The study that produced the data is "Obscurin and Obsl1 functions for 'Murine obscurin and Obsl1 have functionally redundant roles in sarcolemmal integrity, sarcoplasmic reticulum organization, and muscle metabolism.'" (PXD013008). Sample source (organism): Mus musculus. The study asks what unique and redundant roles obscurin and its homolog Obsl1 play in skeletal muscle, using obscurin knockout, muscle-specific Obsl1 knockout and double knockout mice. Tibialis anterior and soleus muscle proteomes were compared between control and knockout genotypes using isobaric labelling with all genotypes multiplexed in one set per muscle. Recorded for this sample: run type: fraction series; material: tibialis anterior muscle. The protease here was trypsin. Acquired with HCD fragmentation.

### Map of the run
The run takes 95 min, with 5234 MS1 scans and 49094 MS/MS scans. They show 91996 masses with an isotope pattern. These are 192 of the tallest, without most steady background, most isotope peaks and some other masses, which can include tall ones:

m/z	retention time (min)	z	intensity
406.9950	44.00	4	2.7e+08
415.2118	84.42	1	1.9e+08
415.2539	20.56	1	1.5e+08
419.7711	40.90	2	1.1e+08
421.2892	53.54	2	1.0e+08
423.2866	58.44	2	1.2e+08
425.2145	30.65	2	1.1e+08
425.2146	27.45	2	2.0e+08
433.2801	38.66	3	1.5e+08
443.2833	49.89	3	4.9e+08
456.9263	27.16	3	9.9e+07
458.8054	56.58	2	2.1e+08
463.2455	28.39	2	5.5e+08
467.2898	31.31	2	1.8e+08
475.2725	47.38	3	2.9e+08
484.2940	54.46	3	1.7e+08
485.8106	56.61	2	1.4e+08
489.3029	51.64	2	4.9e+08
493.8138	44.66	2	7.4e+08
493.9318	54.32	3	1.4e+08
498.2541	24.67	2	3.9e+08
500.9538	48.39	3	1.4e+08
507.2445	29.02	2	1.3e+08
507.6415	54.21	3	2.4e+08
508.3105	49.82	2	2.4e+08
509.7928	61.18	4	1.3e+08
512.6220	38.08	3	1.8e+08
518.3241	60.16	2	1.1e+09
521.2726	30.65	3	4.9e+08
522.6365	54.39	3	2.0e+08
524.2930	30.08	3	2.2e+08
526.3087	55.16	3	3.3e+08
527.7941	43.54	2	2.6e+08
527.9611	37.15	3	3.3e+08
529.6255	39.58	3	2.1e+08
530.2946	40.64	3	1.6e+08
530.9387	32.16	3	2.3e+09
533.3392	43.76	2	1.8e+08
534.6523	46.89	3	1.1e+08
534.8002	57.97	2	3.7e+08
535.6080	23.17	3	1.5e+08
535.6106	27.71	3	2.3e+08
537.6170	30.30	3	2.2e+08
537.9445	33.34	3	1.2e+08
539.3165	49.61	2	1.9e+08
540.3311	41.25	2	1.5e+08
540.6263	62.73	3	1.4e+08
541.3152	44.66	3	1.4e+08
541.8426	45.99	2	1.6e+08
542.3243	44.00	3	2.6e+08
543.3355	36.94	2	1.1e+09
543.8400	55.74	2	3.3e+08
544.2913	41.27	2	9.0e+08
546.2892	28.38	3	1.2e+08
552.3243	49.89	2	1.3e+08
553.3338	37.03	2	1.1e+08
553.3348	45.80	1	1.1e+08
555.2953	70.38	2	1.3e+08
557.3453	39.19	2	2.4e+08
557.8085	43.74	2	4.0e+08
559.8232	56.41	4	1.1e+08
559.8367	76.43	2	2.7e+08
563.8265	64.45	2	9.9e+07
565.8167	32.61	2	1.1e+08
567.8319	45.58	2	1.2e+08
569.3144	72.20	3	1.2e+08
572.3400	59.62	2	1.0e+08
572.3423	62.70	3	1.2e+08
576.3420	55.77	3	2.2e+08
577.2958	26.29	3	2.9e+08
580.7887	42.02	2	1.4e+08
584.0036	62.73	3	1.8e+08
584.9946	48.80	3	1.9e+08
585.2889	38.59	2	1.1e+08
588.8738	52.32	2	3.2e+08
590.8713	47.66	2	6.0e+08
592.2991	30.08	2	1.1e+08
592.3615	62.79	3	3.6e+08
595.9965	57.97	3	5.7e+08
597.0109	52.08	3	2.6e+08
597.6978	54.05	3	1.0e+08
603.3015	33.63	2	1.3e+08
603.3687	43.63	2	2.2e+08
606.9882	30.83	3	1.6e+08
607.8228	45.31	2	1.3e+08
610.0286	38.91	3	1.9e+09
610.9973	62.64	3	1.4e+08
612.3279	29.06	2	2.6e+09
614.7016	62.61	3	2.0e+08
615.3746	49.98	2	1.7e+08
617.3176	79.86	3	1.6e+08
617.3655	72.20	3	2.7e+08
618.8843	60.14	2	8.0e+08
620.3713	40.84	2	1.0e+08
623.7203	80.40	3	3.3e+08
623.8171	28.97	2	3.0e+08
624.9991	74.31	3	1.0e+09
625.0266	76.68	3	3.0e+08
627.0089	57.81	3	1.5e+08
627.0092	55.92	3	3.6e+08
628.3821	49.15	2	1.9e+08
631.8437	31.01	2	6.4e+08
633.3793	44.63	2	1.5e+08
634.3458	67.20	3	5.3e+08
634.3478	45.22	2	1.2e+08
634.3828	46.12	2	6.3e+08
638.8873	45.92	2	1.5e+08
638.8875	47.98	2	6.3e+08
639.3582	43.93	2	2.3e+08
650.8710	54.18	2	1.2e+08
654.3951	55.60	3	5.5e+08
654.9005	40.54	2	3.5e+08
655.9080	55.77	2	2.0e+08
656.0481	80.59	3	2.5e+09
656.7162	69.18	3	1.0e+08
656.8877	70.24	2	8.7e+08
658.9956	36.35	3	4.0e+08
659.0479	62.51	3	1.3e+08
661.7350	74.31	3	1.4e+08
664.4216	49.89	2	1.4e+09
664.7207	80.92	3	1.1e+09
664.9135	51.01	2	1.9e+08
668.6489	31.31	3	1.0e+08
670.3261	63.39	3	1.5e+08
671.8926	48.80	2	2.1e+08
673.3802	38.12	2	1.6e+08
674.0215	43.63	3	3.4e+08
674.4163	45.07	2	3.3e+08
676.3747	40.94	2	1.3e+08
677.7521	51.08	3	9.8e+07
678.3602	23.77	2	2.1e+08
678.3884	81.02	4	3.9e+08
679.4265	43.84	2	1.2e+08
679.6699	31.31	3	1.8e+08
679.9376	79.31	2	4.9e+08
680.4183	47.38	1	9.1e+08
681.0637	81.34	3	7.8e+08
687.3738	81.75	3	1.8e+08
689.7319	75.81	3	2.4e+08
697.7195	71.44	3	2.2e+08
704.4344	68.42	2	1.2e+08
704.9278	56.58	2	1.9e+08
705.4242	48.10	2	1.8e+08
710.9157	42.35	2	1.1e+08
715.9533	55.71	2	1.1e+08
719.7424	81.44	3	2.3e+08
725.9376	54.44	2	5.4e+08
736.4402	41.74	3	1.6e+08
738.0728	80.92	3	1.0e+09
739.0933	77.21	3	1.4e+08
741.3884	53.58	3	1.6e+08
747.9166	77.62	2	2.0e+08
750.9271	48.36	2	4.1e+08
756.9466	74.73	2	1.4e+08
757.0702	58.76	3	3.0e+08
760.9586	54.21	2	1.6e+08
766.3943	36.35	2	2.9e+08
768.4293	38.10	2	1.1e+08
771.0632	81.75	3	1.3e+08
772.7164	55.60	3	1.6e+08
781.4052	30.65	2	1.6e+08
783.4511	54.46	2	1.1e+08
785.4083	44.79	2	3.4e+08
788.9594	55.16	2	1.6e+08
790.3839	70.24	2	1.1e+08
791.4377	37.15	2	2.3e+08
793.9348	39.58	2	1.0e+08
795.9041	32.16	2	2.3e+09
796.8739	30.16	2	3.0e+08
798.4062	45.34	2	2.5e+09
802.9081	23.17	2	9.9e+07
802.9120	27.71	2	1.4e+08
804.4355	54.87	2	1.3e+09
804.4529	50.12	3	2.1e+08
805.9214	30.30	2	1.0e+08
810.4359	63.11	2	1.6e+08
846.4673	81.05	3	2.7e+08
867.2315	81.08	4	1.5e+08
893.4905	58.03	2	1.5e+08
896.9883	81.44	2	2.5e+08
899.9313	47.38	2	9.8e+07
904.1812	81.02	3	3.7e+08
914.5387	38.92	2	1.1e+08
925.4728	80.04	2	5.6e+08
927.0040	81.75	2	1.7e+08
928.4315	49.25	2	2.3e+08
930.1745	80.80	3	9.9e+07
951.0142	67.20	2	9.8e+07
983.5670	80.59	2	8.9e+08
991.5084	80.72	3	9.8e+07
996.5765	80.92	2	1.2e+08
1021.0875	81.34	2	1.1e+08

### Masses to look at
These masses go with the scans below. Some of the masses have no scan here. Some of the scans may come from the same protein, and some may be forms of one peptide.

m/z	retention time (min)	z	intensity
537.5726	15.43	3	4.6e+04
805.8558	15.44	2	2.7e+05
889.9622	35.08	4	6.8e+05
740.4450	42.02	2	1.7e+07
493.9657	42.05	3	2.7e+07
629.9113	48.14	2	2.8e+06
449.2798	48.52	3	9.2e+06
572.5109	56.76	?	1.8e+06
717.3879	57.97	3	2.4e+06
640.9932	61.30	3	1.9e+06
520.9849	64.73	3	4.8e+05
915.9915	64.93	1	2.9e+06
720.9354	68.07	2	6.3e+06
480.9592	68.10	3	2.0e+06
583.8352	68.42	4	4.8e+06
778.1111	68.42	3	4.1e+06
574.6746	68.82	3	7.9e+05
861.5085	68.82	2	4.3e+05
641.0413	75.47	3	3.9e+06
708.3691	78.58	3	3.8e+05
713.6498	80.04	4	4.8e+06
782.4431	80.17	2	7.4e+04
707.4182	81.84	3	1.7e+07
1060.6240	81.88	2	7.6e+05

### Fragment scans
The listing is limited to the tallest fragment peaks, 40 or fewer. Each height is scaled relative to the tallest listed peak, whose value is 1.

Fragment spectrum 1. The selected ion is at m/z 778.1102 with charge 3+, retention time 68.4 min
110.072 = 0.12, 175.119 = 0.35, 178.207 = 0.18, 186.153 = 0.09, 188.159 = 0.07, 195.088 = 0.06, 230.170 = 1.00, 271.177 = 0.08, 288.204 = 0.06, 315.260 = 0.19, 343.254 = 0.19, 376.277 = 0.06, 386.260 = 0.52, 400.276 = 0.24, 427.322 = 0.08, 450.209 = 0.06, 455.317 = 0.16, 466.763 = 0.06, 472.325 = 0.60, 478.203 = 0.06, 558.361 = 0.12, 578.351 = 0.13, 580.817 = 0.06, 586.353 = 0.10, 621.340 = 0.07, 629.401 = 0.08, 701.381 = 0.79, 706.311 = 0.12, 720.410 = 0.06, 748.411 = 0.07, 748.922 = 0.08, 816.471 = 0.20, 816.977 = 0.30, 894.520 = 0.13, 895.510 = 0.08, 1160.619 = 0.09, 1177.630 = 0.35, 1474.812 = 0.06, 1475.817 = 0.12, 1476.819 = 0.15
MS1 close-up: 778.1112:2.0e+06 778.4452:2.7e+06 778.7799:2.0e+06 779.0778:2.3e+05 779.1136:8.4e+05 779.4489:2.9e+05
Top hit: [TMT6plex]-LGWDPK[TMT6plex]PGEGHLDALLR
Match confidence: 99%
Next best: -
From: Puromycin-sensitive aminopeptidase (Npepps, Q11011)
What each peak is:
110.072,H immonium
175.119,y1
195.088,int. GH
230.170,whole tag
271.177,y2-NH3
288.204,y2
315.260,a1
343.254,b1
400.276,b2
427.322,int. PK[TMT6plex]-CO
455.317,int. PK[TMT6plex]
472.325,y4
478.203,int. PGEGH
558.361,a3
578.351,b6 2+
586.353,b3
701.381,b4
748.411,b10 2+
816.471,y13 2+
816.977,y13 2+ isotope
894.520,y8
1160.619,y11-NH3
1177.630,y11

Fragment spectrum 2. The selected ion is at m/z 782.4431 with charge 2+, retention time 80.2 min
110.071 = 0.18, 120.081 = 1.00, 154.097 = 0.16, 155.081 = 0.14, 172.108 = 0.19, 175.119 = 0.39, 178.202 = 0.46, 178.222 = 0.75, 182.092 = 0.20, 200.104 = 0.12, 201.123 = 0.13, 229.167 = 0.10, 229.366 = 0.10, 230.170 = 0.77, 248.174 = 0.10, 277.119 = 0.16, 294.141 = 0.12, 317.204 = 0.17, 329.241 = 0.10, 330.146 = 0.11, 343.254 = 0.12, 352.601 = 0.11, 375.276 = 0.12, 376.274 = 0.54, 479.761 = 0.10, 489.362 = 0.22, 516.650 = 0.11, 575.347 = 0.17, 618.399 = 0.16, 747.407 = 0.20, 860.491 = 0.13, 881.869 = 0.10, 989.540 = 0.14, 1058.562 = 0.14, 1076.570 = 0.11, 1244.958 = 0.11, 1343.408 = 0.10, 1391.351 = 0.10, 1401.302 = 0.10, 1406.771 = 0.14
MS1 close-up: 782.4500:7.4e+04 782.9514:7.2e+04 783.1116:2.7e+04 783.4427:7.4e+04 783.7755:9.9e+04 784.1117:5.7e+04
Top hit: [TMT6plex]-SLTESLESILSR
Match confidence: 99%
Next best: -
From: TBC1 domain family member 1 (Tbc1d1, Q60949)
What each peak is:
175.119,y1
230.170,whole tag
317.204,b1
575.347,y5
747.407,b5
860.491,b6
989.540,b7
1058.562,b8-H2O
1076.570,b8

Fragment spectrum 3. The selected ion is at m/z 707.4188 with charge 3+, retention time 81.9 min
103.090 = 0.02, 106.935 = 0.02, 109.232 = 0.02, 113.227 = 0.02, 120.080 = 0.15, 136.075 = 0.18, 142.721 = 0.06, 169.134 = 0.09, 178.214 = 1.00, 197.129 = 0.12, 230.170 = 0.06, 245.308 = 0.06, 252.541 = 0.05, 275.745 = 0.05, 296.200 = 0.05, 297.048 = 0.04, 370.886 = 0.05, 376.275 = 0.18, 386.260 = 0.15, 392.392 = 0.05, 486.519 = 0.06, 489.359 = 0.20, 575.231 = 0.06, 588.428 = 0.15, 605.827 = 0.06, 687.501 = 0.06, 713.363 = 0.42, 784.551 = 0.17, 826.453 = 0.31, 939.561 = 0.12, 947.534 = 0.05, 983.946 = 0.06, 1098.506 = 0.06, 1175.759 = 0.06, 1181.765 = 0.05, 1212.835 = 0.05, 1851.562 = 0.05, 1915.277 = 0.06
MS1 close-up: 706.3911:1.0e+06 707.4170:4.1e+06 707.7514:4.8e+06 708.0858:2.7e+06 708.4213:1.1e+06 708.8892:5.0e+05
Top hit: [TMT6plex]-GVPDDLLYSFPVVIK[TMT6plex]
Match confidence: 99%
Next best: -
From: Malate dehydrogenase, cytoplasmic (Mdh1, P14152)
What each peak is:
120.080,F immonium
136.075,Y immonium
169.134,int. VP-CO
197.129,int. VP
230.170,whole tag
376.275,y1
386.260,b2
489.359,y2
588.428,y3
687.501,y4
713.363,b5
784.551,y5
826.453,b6

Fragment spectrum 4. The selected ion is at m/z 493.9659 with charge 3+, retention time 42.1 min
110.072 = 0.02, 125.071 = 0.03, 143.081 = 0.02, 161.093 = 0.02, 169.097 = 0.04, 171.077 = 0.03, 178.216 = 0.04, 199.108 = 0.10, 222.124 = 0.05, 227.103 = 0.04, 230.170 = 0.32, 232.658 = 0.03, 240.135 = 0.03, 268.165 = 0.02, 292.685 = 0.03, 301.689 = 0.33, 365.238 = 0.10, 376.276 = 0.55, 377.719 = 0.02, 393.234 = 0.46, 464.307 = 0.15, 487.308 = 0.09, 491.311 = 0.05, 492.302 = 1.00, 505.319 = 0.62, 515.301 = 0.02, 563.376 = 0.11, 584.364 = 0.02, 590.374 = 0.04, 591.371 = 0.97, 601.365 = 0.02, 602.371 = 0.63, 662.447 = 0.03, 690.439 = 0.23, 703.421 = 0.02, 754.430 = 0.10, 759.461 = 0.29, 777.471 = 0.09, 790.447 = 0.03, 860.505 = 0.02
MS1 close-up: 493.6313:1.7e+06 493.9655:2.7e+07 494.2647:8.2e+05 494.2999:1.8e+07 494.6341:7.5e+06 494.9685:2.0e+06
Top hit: [TMT6plex]-YVVVSTPEK[TMT6plex]
Match confidence: 99%
Next best: -
From: Basigin (Bsg, P18572)
What each peak is:
199.108,int. TP
227.103,int. PE
230.170,whole tag
292.685,y3-H2O 2+
301.689,y3 2+
365.238,a1
376.276,y1
393.234,b1
464.307,a2
487.308,y2-H2O
492.302,b2
505.319,y2
563.376,a3
584.364,y3-H2O
591.371,b3
602.371,y3
662.447,a4
690.439,b4
703.421,y4
759.461,b5-H2O
777.471,b5
790.447,y5
860.505,b6-H2O

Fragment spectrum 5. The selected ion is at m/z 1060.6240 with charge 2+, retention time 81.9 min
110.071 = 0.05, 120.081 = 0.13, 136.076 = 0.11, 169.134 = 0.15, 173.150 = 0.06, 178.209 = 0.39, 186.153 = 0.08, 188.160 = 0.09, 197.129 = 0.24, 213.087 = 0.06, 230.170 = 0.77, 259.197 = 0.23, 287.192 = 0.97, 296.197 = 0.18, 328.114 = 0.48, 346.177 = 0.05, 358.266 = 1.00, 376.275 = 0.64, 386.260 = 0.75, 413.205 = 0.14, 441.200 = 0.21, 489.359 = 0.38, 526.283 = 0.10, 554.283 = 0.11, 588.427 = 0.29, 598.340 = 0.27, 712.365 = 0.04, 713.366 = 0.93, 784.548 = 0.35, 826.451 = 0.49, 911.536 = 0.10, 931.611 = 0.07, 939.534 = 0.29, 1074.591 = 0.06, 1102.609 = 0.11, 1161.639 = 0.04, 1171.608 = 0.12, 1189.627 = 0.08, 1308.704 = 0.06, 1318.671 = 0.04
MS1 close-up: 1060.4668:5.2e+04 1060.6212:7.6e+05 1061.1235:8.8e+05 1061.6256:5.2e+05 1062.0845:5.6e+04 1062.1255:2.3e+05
The same neutral mass as scan 3, in a different charge state and at about the same time. Recurring here: scan 3's b2, b5, b6, y1, y2, y3 and y5.
Top hit: [TMT6plex]-GVPDDLLYSFPVVIK[TMT6plex]
Match confidence: 99%
Next best: -
From: Malate dehydrogenase, cytoplasmic (Mdh1, P14152)
What each peak is:
120.081,F immonium
136.076,Y immonium
169.134,int. VP-CO
197.129,int. VP
213.087,int. PD
230.170,whole tag
259.197,a1
287.192,b1
296.197,int. PVV
328.114,int. PDD
358.266,a2
376.275,y1
386.260,b2
441.200,int. PDDL
489.359,y2
554.283,int. PDDLL
588.427,y3
598.340,b4
713.366,b5
784.548,y5
826.451,b6
911.536,a7
931.611,y6
939.534,b7
1161.639,a9
1189.627,b9

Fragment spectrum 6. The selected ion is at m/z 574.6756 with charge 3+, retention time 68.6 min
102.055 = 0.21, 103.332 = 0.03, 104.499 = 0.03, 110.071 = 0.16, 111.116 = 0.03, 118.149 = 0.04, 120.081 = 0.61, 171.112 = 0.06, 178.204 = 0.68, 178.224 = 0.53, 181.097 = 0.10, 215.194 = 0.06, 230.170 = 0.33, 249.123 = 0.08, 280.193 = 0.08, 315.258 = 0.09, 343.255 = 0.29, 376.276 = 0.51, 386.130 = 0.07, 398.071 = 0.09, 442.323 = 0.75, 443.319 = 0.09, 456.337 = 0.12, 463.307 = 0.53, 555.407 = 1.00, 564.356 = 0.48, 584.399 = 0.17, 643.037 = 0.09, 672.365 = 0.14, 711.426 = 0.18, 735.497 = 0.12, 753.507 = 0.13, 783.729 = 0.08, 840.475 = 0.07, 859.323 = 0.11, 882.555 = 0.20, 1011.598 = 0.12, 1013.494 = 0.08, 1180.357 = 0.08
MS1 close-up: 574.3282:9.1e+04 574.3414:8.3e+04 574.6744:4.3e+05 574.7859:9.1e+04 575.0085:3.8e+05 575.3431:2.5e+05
Top hit: [TMT6plex]-LVLPTEEFTSK[TMT6plex]
Match confidence: 99%
Next best: -
From: von Willebrand factor A domain-containing protein 8 (Vwa8, Q8CC88)
What each peak is:
102.055,E immonium
120.081,F immonium
230.170,whole tag
249.123,int. FT
315.258,a1
343.255,b1
376.276,y1
442.323,b2
463.307,y2
555.407,b3
564.356,y3
711.426,y4
735.497,b5-H2O
753.507,b5
840.475,y5
882.555,b6
1011.598,b7

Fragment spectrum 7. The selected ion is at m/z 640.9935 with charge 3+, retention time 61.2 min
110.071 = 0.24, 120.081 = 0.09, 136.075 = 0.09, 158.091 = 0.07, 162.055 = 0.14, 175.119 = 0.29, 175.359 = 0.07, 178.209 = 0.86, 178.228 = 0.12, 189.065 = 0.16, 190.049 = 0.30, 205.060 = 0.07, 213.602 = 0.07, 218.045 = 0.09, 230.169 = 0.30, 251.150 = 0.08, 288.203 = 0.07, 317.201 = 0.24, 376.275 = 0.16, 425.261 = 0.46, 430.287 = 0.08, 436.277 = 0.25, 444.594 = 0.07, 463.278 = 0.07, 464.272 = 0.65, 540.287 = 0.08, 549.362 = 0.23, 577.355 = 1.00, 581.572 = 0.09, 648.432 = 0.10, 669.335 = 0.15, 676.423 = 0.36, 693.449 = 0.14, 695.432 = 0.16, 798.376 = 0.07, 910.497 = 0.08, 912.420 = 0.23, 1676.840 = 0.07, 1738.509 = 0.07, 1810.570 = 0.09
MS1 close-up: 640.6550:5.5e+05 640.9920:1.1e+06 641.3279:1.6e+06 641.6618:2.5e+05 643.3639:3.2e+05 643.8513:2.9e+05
Top hit: not identified

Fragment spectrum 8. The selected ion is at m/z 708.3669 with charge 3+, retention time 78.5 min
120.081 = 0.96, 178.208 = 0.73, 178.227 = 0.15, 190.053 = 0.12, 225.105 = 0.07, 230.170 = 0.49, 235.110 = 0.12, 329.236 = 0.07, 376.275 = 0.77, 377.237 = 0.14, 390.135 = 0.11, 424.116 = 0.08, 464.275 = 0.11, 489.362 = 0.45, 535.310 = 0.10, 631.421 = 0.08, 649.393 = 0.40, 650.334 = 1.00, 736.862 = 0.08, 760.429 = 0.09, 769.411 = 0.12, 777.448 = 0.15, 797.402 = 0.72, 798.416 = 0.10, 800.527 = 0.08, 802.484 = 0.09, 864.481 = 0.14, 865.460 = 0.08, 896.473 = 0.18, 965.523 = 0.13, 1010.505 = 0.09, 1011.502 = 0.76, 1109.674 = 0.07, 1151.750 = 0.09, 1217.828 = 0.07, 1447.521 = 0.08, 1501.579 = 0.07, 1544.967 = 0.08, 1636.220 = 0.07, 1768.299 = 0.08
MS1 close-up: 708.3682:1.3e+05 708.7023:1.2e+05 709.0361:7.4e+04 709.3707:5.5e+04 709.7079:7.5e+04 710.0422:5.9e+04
Top hit: [TMT6plex]-FSADFVDFTSQC[Carbamidomethyl]LK[TMT6plex]
Match confidence: 99%
Next best: -
From: Dual specificity mitogen-activated protein kinase kinase 6 (Map2k6, P70236)
What each peak is:
120.081,F immonium
230.170,whole tag
376.275,y1
377.237,b1
464.275,b2
489.362,y2
535.310,b3
649.393,y3
650.334,b4
760.429,y4-NH3
769.411,a5
777.448,y4
797.402,b5
864.481,y5
896.473,b6
965.523,y6
1011.502,b7

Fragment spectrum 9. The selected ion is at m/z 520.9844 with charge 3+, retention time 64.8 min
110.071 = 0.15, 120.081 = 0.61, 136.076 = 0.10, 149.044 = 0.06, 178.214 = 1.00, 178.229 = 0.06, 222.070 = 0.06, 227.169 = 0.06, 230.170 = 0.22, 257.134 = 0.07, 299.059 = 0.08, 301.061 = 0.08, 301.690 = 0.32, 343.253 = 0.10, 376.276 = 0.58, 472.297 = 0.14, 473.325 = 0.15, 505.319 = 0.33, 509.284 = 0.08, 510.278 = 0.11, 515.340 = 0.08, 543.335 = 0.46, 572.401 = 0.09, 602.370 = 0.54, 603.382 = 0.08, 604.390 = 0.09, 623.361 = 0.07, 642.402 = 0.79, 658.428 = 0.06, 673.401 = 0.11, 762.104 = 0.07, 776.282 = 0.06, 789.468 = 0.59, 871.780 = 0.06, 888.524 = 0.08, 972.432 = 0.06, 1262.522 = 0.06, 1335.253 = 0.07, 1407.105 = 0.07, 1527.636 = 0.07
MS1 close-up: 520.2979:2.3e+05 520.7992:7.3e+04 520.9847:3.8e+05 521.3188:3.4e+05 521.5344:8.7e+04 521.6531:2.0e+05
Top hit: [TMT6plex]-LEAVFVAPEK[TMT6plex]
Match confidence: 99%
Next best: -
From: Uveal autoantigen with coiled-coil domains and ankyrin repeats (Uaca, Q8CGB3)
What each peak is:
120.081,F immonium
230.170,whole tag
301.690,y3 2+
343.253,b1
376.276,y1
472.297,b2
505.319,y2
515.340,a3
543.335,b3
602.370,y3
642.402,b4
673.401,y4
789.468,b5
888.524,b6

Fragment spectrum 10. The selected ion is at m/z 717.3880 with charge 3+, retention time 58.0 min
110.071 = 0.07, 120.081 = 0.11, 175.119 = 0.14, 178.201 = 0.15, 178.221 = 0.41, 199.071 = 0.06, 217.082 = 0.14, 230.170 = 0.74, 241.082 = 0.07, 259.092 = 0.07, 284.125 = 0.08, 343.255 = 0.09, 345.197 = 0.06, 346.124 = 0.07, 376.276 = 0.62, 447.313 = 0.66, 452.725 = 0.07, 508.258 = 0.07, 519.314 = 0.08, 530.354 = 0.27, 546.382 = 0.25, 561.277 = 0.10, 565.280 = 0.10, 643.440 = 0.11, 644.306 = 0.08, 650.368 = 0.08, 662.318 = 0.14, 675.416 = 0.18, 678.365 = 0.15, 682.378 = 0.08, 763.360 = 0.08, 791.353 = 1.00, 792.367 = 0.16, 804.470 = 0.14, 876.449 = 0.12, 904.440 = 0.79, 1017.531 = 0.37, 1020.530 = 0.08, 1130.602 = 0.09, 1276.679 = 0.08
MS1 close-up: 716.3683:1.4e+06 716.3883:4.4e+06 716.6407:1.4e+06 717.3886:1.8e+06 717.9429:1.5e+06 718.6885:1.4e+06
Top hit: [TMT6plex]-DSETELLLSEEEVAK[TMT6plex]
Match confidence: 99%
Next best: -
From: Phosphopantothenate--cysteine ligase (Ppcs, Q8VDG5)
What each peak is:
199.071,int. SE-H2O
217.082,int. SE
230.170,whole tag
241.082,int. EE-H2O
259.092,int. EE
345.197,b1
346.124,int. SEE
376.276,y1
447.313,y2
546.382,y3
561.277,b3
644.306,b4-H2O
662.318,b4
675.416,y4
791.353,b5
804.470,y5
876.449,a6
904.440,b6
1017.531,b7
1020.530,y7
1130.602,b8

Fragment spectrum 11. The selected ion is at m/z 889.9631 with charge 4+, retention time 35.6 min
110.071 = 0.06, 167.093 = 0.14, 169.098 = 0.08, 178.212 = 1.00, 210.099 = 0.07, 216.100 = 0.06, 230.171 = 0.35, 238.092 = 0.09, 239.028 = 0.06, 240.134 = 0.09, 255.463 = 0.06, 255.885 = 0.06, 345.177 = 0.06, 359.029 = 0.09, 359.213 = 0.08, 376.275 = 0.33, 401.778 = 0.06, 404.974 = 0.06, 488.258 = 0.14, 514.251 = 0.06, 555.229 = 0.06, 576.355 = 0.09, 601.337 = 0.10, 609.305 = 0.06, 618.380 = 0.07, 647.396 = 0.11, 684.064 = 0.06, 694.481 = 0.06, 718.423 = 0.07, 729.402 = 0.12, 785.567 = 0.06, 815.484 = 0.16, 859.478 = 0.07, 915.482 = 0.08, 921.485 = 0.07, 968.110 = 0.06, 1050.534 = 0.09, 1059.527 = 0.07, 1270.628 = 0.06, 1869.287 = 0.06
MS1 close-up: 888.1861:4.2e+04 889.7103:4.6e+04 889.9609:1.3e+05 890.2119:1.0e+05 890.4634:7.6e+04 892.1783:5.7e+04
Top hit: [TMT6plex]-EELQAN[Deamidated]GSAPAADK[TMT6plex]EEPASGSAATPAAAEK[TMT6plex]
Match confidence: 85%
Next best: something else (15%)
From: Myristoylated alanine-rich C-kinase substrate (Marcks, P26645)
What each peak is:
216.100,int. GSA
230.171,whole tag
240.134,int. APA
359.213,b1
376.275,y1
488.258,b2
576.355,y3
601.337,b3
647.396,y4
718.423,y5
729.402,b4
815.484,y6
921.485,b14 2+
1050.534,b16 2+
1059.527,b8

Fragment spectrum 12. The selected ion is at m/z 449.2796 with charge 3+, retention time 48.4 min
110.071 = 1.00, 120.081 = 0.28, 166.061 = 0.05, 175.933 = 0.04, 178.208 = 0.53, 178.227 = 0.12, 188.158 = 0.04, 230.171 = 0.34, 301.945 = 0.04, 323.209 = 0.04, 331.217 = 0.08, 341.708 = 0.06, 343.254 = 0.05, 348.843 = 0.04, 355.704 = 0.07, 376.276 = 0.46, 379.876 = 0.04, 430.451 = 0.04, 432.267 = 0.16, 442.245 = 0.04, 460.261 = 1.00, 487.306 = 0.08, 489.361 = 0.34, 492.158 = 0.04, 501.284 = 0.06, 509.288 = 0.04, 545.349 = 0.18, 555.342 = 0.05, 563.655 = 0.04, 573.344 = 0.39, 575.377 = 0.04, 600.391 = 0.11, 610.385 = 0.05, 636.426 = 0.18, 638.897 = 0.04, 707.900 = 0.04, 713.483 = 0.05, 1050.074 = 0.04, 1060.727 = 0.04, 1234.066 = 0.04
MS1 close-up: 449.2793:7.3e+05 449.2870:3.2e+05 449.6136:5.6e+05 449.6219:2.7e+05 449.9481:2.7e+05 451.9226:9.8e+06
Top hit: [TMT6plex]-TEIHFLK[TMT6plex]
Match confidence: 99%
Next best: -
From: Integrin alpha-7 (Itga7, Q61738)
What each peak is:
110.071,H immonium
120.081,F immonium
230.171,whole tag
331.217,b1
355.704,b4 2+
376.276,y1
432.267,a2
442.245,b2-H2O
460.261,b2
489.361,y2
545.349,a3
573.344,b3
636.426,y3

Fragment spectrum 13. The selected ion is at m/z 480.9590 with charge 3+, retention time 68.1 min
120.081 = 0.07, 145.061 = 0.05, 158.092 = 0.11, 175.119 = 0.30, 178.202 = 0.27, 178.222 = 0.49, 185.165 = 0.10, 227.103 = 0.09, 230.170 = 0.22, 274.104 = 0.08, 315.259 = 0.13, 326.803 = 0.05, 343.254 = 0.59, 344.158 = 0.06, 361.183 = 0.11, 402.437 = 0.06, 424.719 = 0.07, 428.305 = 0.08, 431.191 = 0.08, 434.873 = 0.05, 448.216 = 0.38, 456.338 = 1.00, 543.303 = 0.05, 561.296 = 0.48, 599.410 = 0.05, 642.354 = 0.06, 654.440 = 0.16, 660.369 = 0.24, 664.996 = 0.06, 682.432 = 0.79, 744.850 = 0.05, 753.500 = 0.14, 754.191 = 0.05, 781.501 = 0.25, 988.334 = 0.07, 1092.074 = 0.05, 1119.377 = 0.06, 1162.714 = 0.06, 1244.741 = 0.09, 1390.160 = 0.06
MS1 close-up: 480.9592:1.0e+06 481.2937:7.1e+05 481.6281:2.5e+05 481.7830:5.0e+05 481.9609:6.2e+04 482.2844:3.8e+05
Top hit: [TMT6plex]-LIPEVVLSGER
Match confidence: 99%
Next best: -
From: Integrin alpha-7 (Itga7, Q61738)
What each peak is:
145.061,int. SG
158.092,y1-NH3
175.119,y1
227.103,int. PE
230.170,whole tag
274.104,int. SGE
315.259,a1
343.254,b1
344.158,y3-NH3
361.183,y3
431.191,y4-NH3
448.216,y4
456.338,b2
561.296,y5
642.354,y6-H2O
654.440,a4
660.369,y6
682.432,b4
781.501,b5

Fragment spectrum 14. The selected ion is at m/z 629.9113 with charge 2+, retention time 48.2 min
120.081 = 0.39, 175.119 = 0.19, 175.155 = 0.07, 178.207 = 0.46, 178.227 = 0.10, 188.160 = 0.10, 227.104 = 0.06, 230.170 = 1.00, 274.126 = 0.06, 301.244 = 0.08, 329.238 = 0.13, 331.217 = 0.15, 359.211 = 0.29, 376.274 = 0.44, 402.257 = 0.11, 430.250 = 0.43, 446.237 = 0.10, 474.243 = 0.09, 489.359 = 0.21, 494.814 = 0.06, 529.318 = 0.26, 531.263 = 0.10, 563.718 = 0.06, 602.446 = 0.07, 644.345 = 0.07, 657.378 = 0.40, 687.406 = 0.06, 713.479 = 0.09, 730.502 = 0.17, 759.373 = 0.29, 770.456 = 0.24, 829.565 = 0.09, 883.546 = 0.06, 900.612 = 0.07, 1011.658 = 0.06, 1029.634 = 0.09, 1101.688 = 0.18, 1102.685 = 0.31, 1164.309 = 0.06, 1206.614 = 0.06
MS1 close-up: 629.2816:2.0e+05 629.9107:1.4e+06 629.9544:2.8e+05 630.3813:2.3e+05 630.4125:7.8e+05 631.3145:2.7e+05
Top hit: [TMT6plex]-EAVQLLK[TMT6plex]
Match confidence: 99%
Next best: -
From: Large ribosomal subunit protein uL4 (Rpl4, Q9D8E6)
What each peak is:
230.170,whole tag
331.217,a1
359.211,b1
376.274,y1
402.257,a2
430.250,b2
489.359,y2
529.318,b3
602.446,y3
657.378,b4
713.479,y4-NH3
730.502,y4
770.456,b5
829.565,y5
883.546,b6
900.612,y6

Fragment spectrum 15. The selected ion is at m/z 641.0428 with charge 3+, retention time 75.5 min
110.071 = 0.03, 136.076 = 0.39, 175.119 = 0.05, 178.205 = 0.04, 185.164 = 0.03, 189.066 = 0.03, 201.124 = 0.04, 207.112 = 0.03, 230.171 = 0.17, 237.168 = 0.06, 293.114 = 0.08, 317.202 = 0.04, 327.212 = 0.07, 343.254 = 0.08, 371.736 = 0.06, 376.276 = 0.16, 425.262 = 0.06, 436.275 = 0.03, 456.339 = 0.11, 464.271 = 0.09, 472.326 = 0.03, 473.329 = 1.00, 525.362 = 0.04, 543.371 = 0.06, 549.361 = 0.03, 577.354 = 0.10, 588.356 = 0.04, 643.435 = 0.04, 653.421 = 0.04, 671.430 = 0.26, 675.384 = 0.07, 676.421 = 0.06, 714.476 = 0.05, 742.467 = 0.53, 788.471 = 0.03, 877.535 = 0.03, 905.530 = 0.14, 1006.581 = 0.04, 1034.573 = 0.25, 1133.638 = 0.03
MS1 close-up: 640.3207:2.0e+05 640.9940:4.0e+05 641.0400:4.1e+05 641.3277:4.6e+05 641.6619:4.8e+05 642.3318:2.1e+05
Top hit: [TMT6plex]-LISQAYEVLSDPK[TMT6plex]
Match confidence: 99%
Next best: -
From: DnaJ homolog subfamily A member 4 (Dnaja4, Q9JMC3)
What each peak is:
136.076,Y immonium
201.124,int. IS
230.171,whole tag
237.168,y2 2+
293.114,int. YE
343.254,b1
376.276,y1
456.339,b2
473.329,y2
525.362,b3-H2O
543.371,b3
588.356,y3
643.435,a4
653.421,b4-H2O
671.430,b4
675.384,y4
714.476,a5
742.467,b5
788.471,y5
877.535,a6
905.530,b6
1006.581,a7
1034.573,b7
1133.638,b8

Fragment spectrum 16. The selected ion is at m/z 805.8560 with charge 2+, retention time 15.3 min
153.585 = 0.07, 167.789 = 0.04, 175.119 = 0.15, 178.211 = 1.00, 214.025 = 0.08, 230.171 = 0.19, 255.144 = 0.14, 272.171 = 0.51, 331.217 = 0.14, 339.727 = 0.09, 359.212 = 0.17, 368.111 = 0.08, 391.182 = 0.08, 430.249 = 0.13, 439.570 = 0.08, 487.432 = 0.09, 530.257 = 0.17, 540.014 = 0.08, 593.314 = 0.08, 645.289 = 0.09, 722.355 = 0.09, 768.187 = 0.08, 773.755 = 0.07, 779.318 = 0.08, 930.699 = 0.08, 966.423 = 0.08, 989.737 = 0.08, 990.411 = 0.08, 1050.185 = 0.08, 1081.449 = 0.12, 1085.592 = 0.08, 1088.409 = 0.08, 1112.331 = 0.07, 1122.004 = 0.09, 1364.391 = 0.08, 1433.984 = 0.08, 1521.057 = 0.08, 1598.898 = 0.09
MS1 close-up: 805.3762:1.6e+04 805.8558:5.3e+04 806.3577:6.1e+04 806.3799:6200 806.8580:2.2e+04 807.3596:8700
Top hit: [TMT6plex]-EAYEEDDEEPR
Match confidence: 99%
Next best: -
From: DnaJ homolog subfamily A member 4 (Dnaja4, Q9JMC3)
What each peak is:
175.119,y1
230.171,whole tag
255.144,y2-NH3
272.171,y2
331.217,a1
359.212,b1
430.249,b2
530.257,y4
593.314,b3
645.289,y5
722.355,b4
966.423,b6
1081.449,b7

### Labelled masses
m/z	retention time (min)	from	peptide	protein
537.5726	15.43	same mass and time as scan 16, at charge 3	[TMT6plex]-EAYEEDDEEPR	Dnaja4
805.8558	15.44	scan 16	[TMT6plex]-EAYEEDDEEPR	Dnaja4
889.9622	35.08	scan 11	[TMT6plex]-EELQAN[Deamidated]GSAPAADK[TMT6plex]EEPASGSAATPAAAEK[TMT6plex]	Marcks
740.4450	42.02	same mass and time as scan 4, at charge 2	[TMT6plex]-YVVVSTPEK[TMT6plex]	Bsg
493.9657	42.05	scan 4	[TMT6plex]-YVVVSTPEK[TMT6plex]	Bsg
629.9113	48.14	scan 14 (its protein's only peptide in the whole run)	[TMT6plex]-EAVQLLK[TMT6plex]	Rpl4 (rests on one peptide)
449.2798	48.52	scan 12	[TMT6plex]-TEIHFLK[TMT6plex]	Itga7
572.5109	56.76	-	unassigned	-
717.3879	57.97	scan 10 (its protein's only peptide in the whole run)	[TMT6plex]-DSETELLLSEEEVAK[TMT6plex]	Ppcs (rests on one peptide)
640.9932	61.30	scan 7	unassigned	-
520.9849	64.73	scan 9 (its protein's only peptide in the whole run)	[TMT6plex]-LEAVFVAPEK[TMT6plex]	Uaca (rests on one peptide)
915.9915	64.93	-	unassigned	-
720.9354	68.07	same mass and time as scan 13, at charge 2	[TMT6plex]-LIPEVVLSGER	Itga7
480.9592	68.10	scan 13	[TMT6plex]-LIPEVVLSGER	Itga7
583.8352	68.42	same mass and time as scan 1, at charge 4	[TMT6plex]-LGWDPK[TMT6plex]PGEGHLDALLR	Npepps
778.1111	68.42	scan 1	[TMT6plex]-LGWDPK[TMT6plex]PGEGHLDALLR	Npepps
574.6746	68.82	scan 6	[TMT6plex]-LVLPTEEFTSK[TMT6plex]	Vwa8
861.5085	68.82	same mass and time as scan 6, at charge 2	[TMT6plex]-LVLPTEEFTSK[TMT6plex]	Vwa8
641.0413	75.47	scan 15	[TMT6plex]-LISQAYEVLSDPK[TMT6plex]	Dnaja4
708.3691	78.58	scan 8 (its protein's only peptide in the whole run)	[TMT6plex]-FSADFVDFTSQC[Carbamidomethyl]LK[TMT6plex]	Map2k6 (rests on one peptide)
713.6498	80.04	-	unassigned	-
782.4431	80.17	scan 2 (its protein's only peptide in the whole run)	[TMT6plex]-SLTESLESILSR	Tbc1d1 (rests on one peptide)
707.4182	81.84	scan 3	[TMT6plex]-GVPDDLLYSFPVVIK[TMT6plex]	Mdh1
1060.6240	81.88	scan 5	[TMT6plex]-GVPDDLLYSFPVVIK[TMT6plex]	Mdh1

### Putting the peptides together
- Scans 12 and 13: 2 peptides of Integrin alpha-7 (Itga7, Q61738). These scans cover residues 349-359 and 672-678 of its 1179 residues.
- Scans 15 and 16: 2 peptides of DnaJ homolog subfamily A member 4 (Dnaja4, Q9JMC3). These scans cover residues 47-59 and 379-389 of its 397 residues.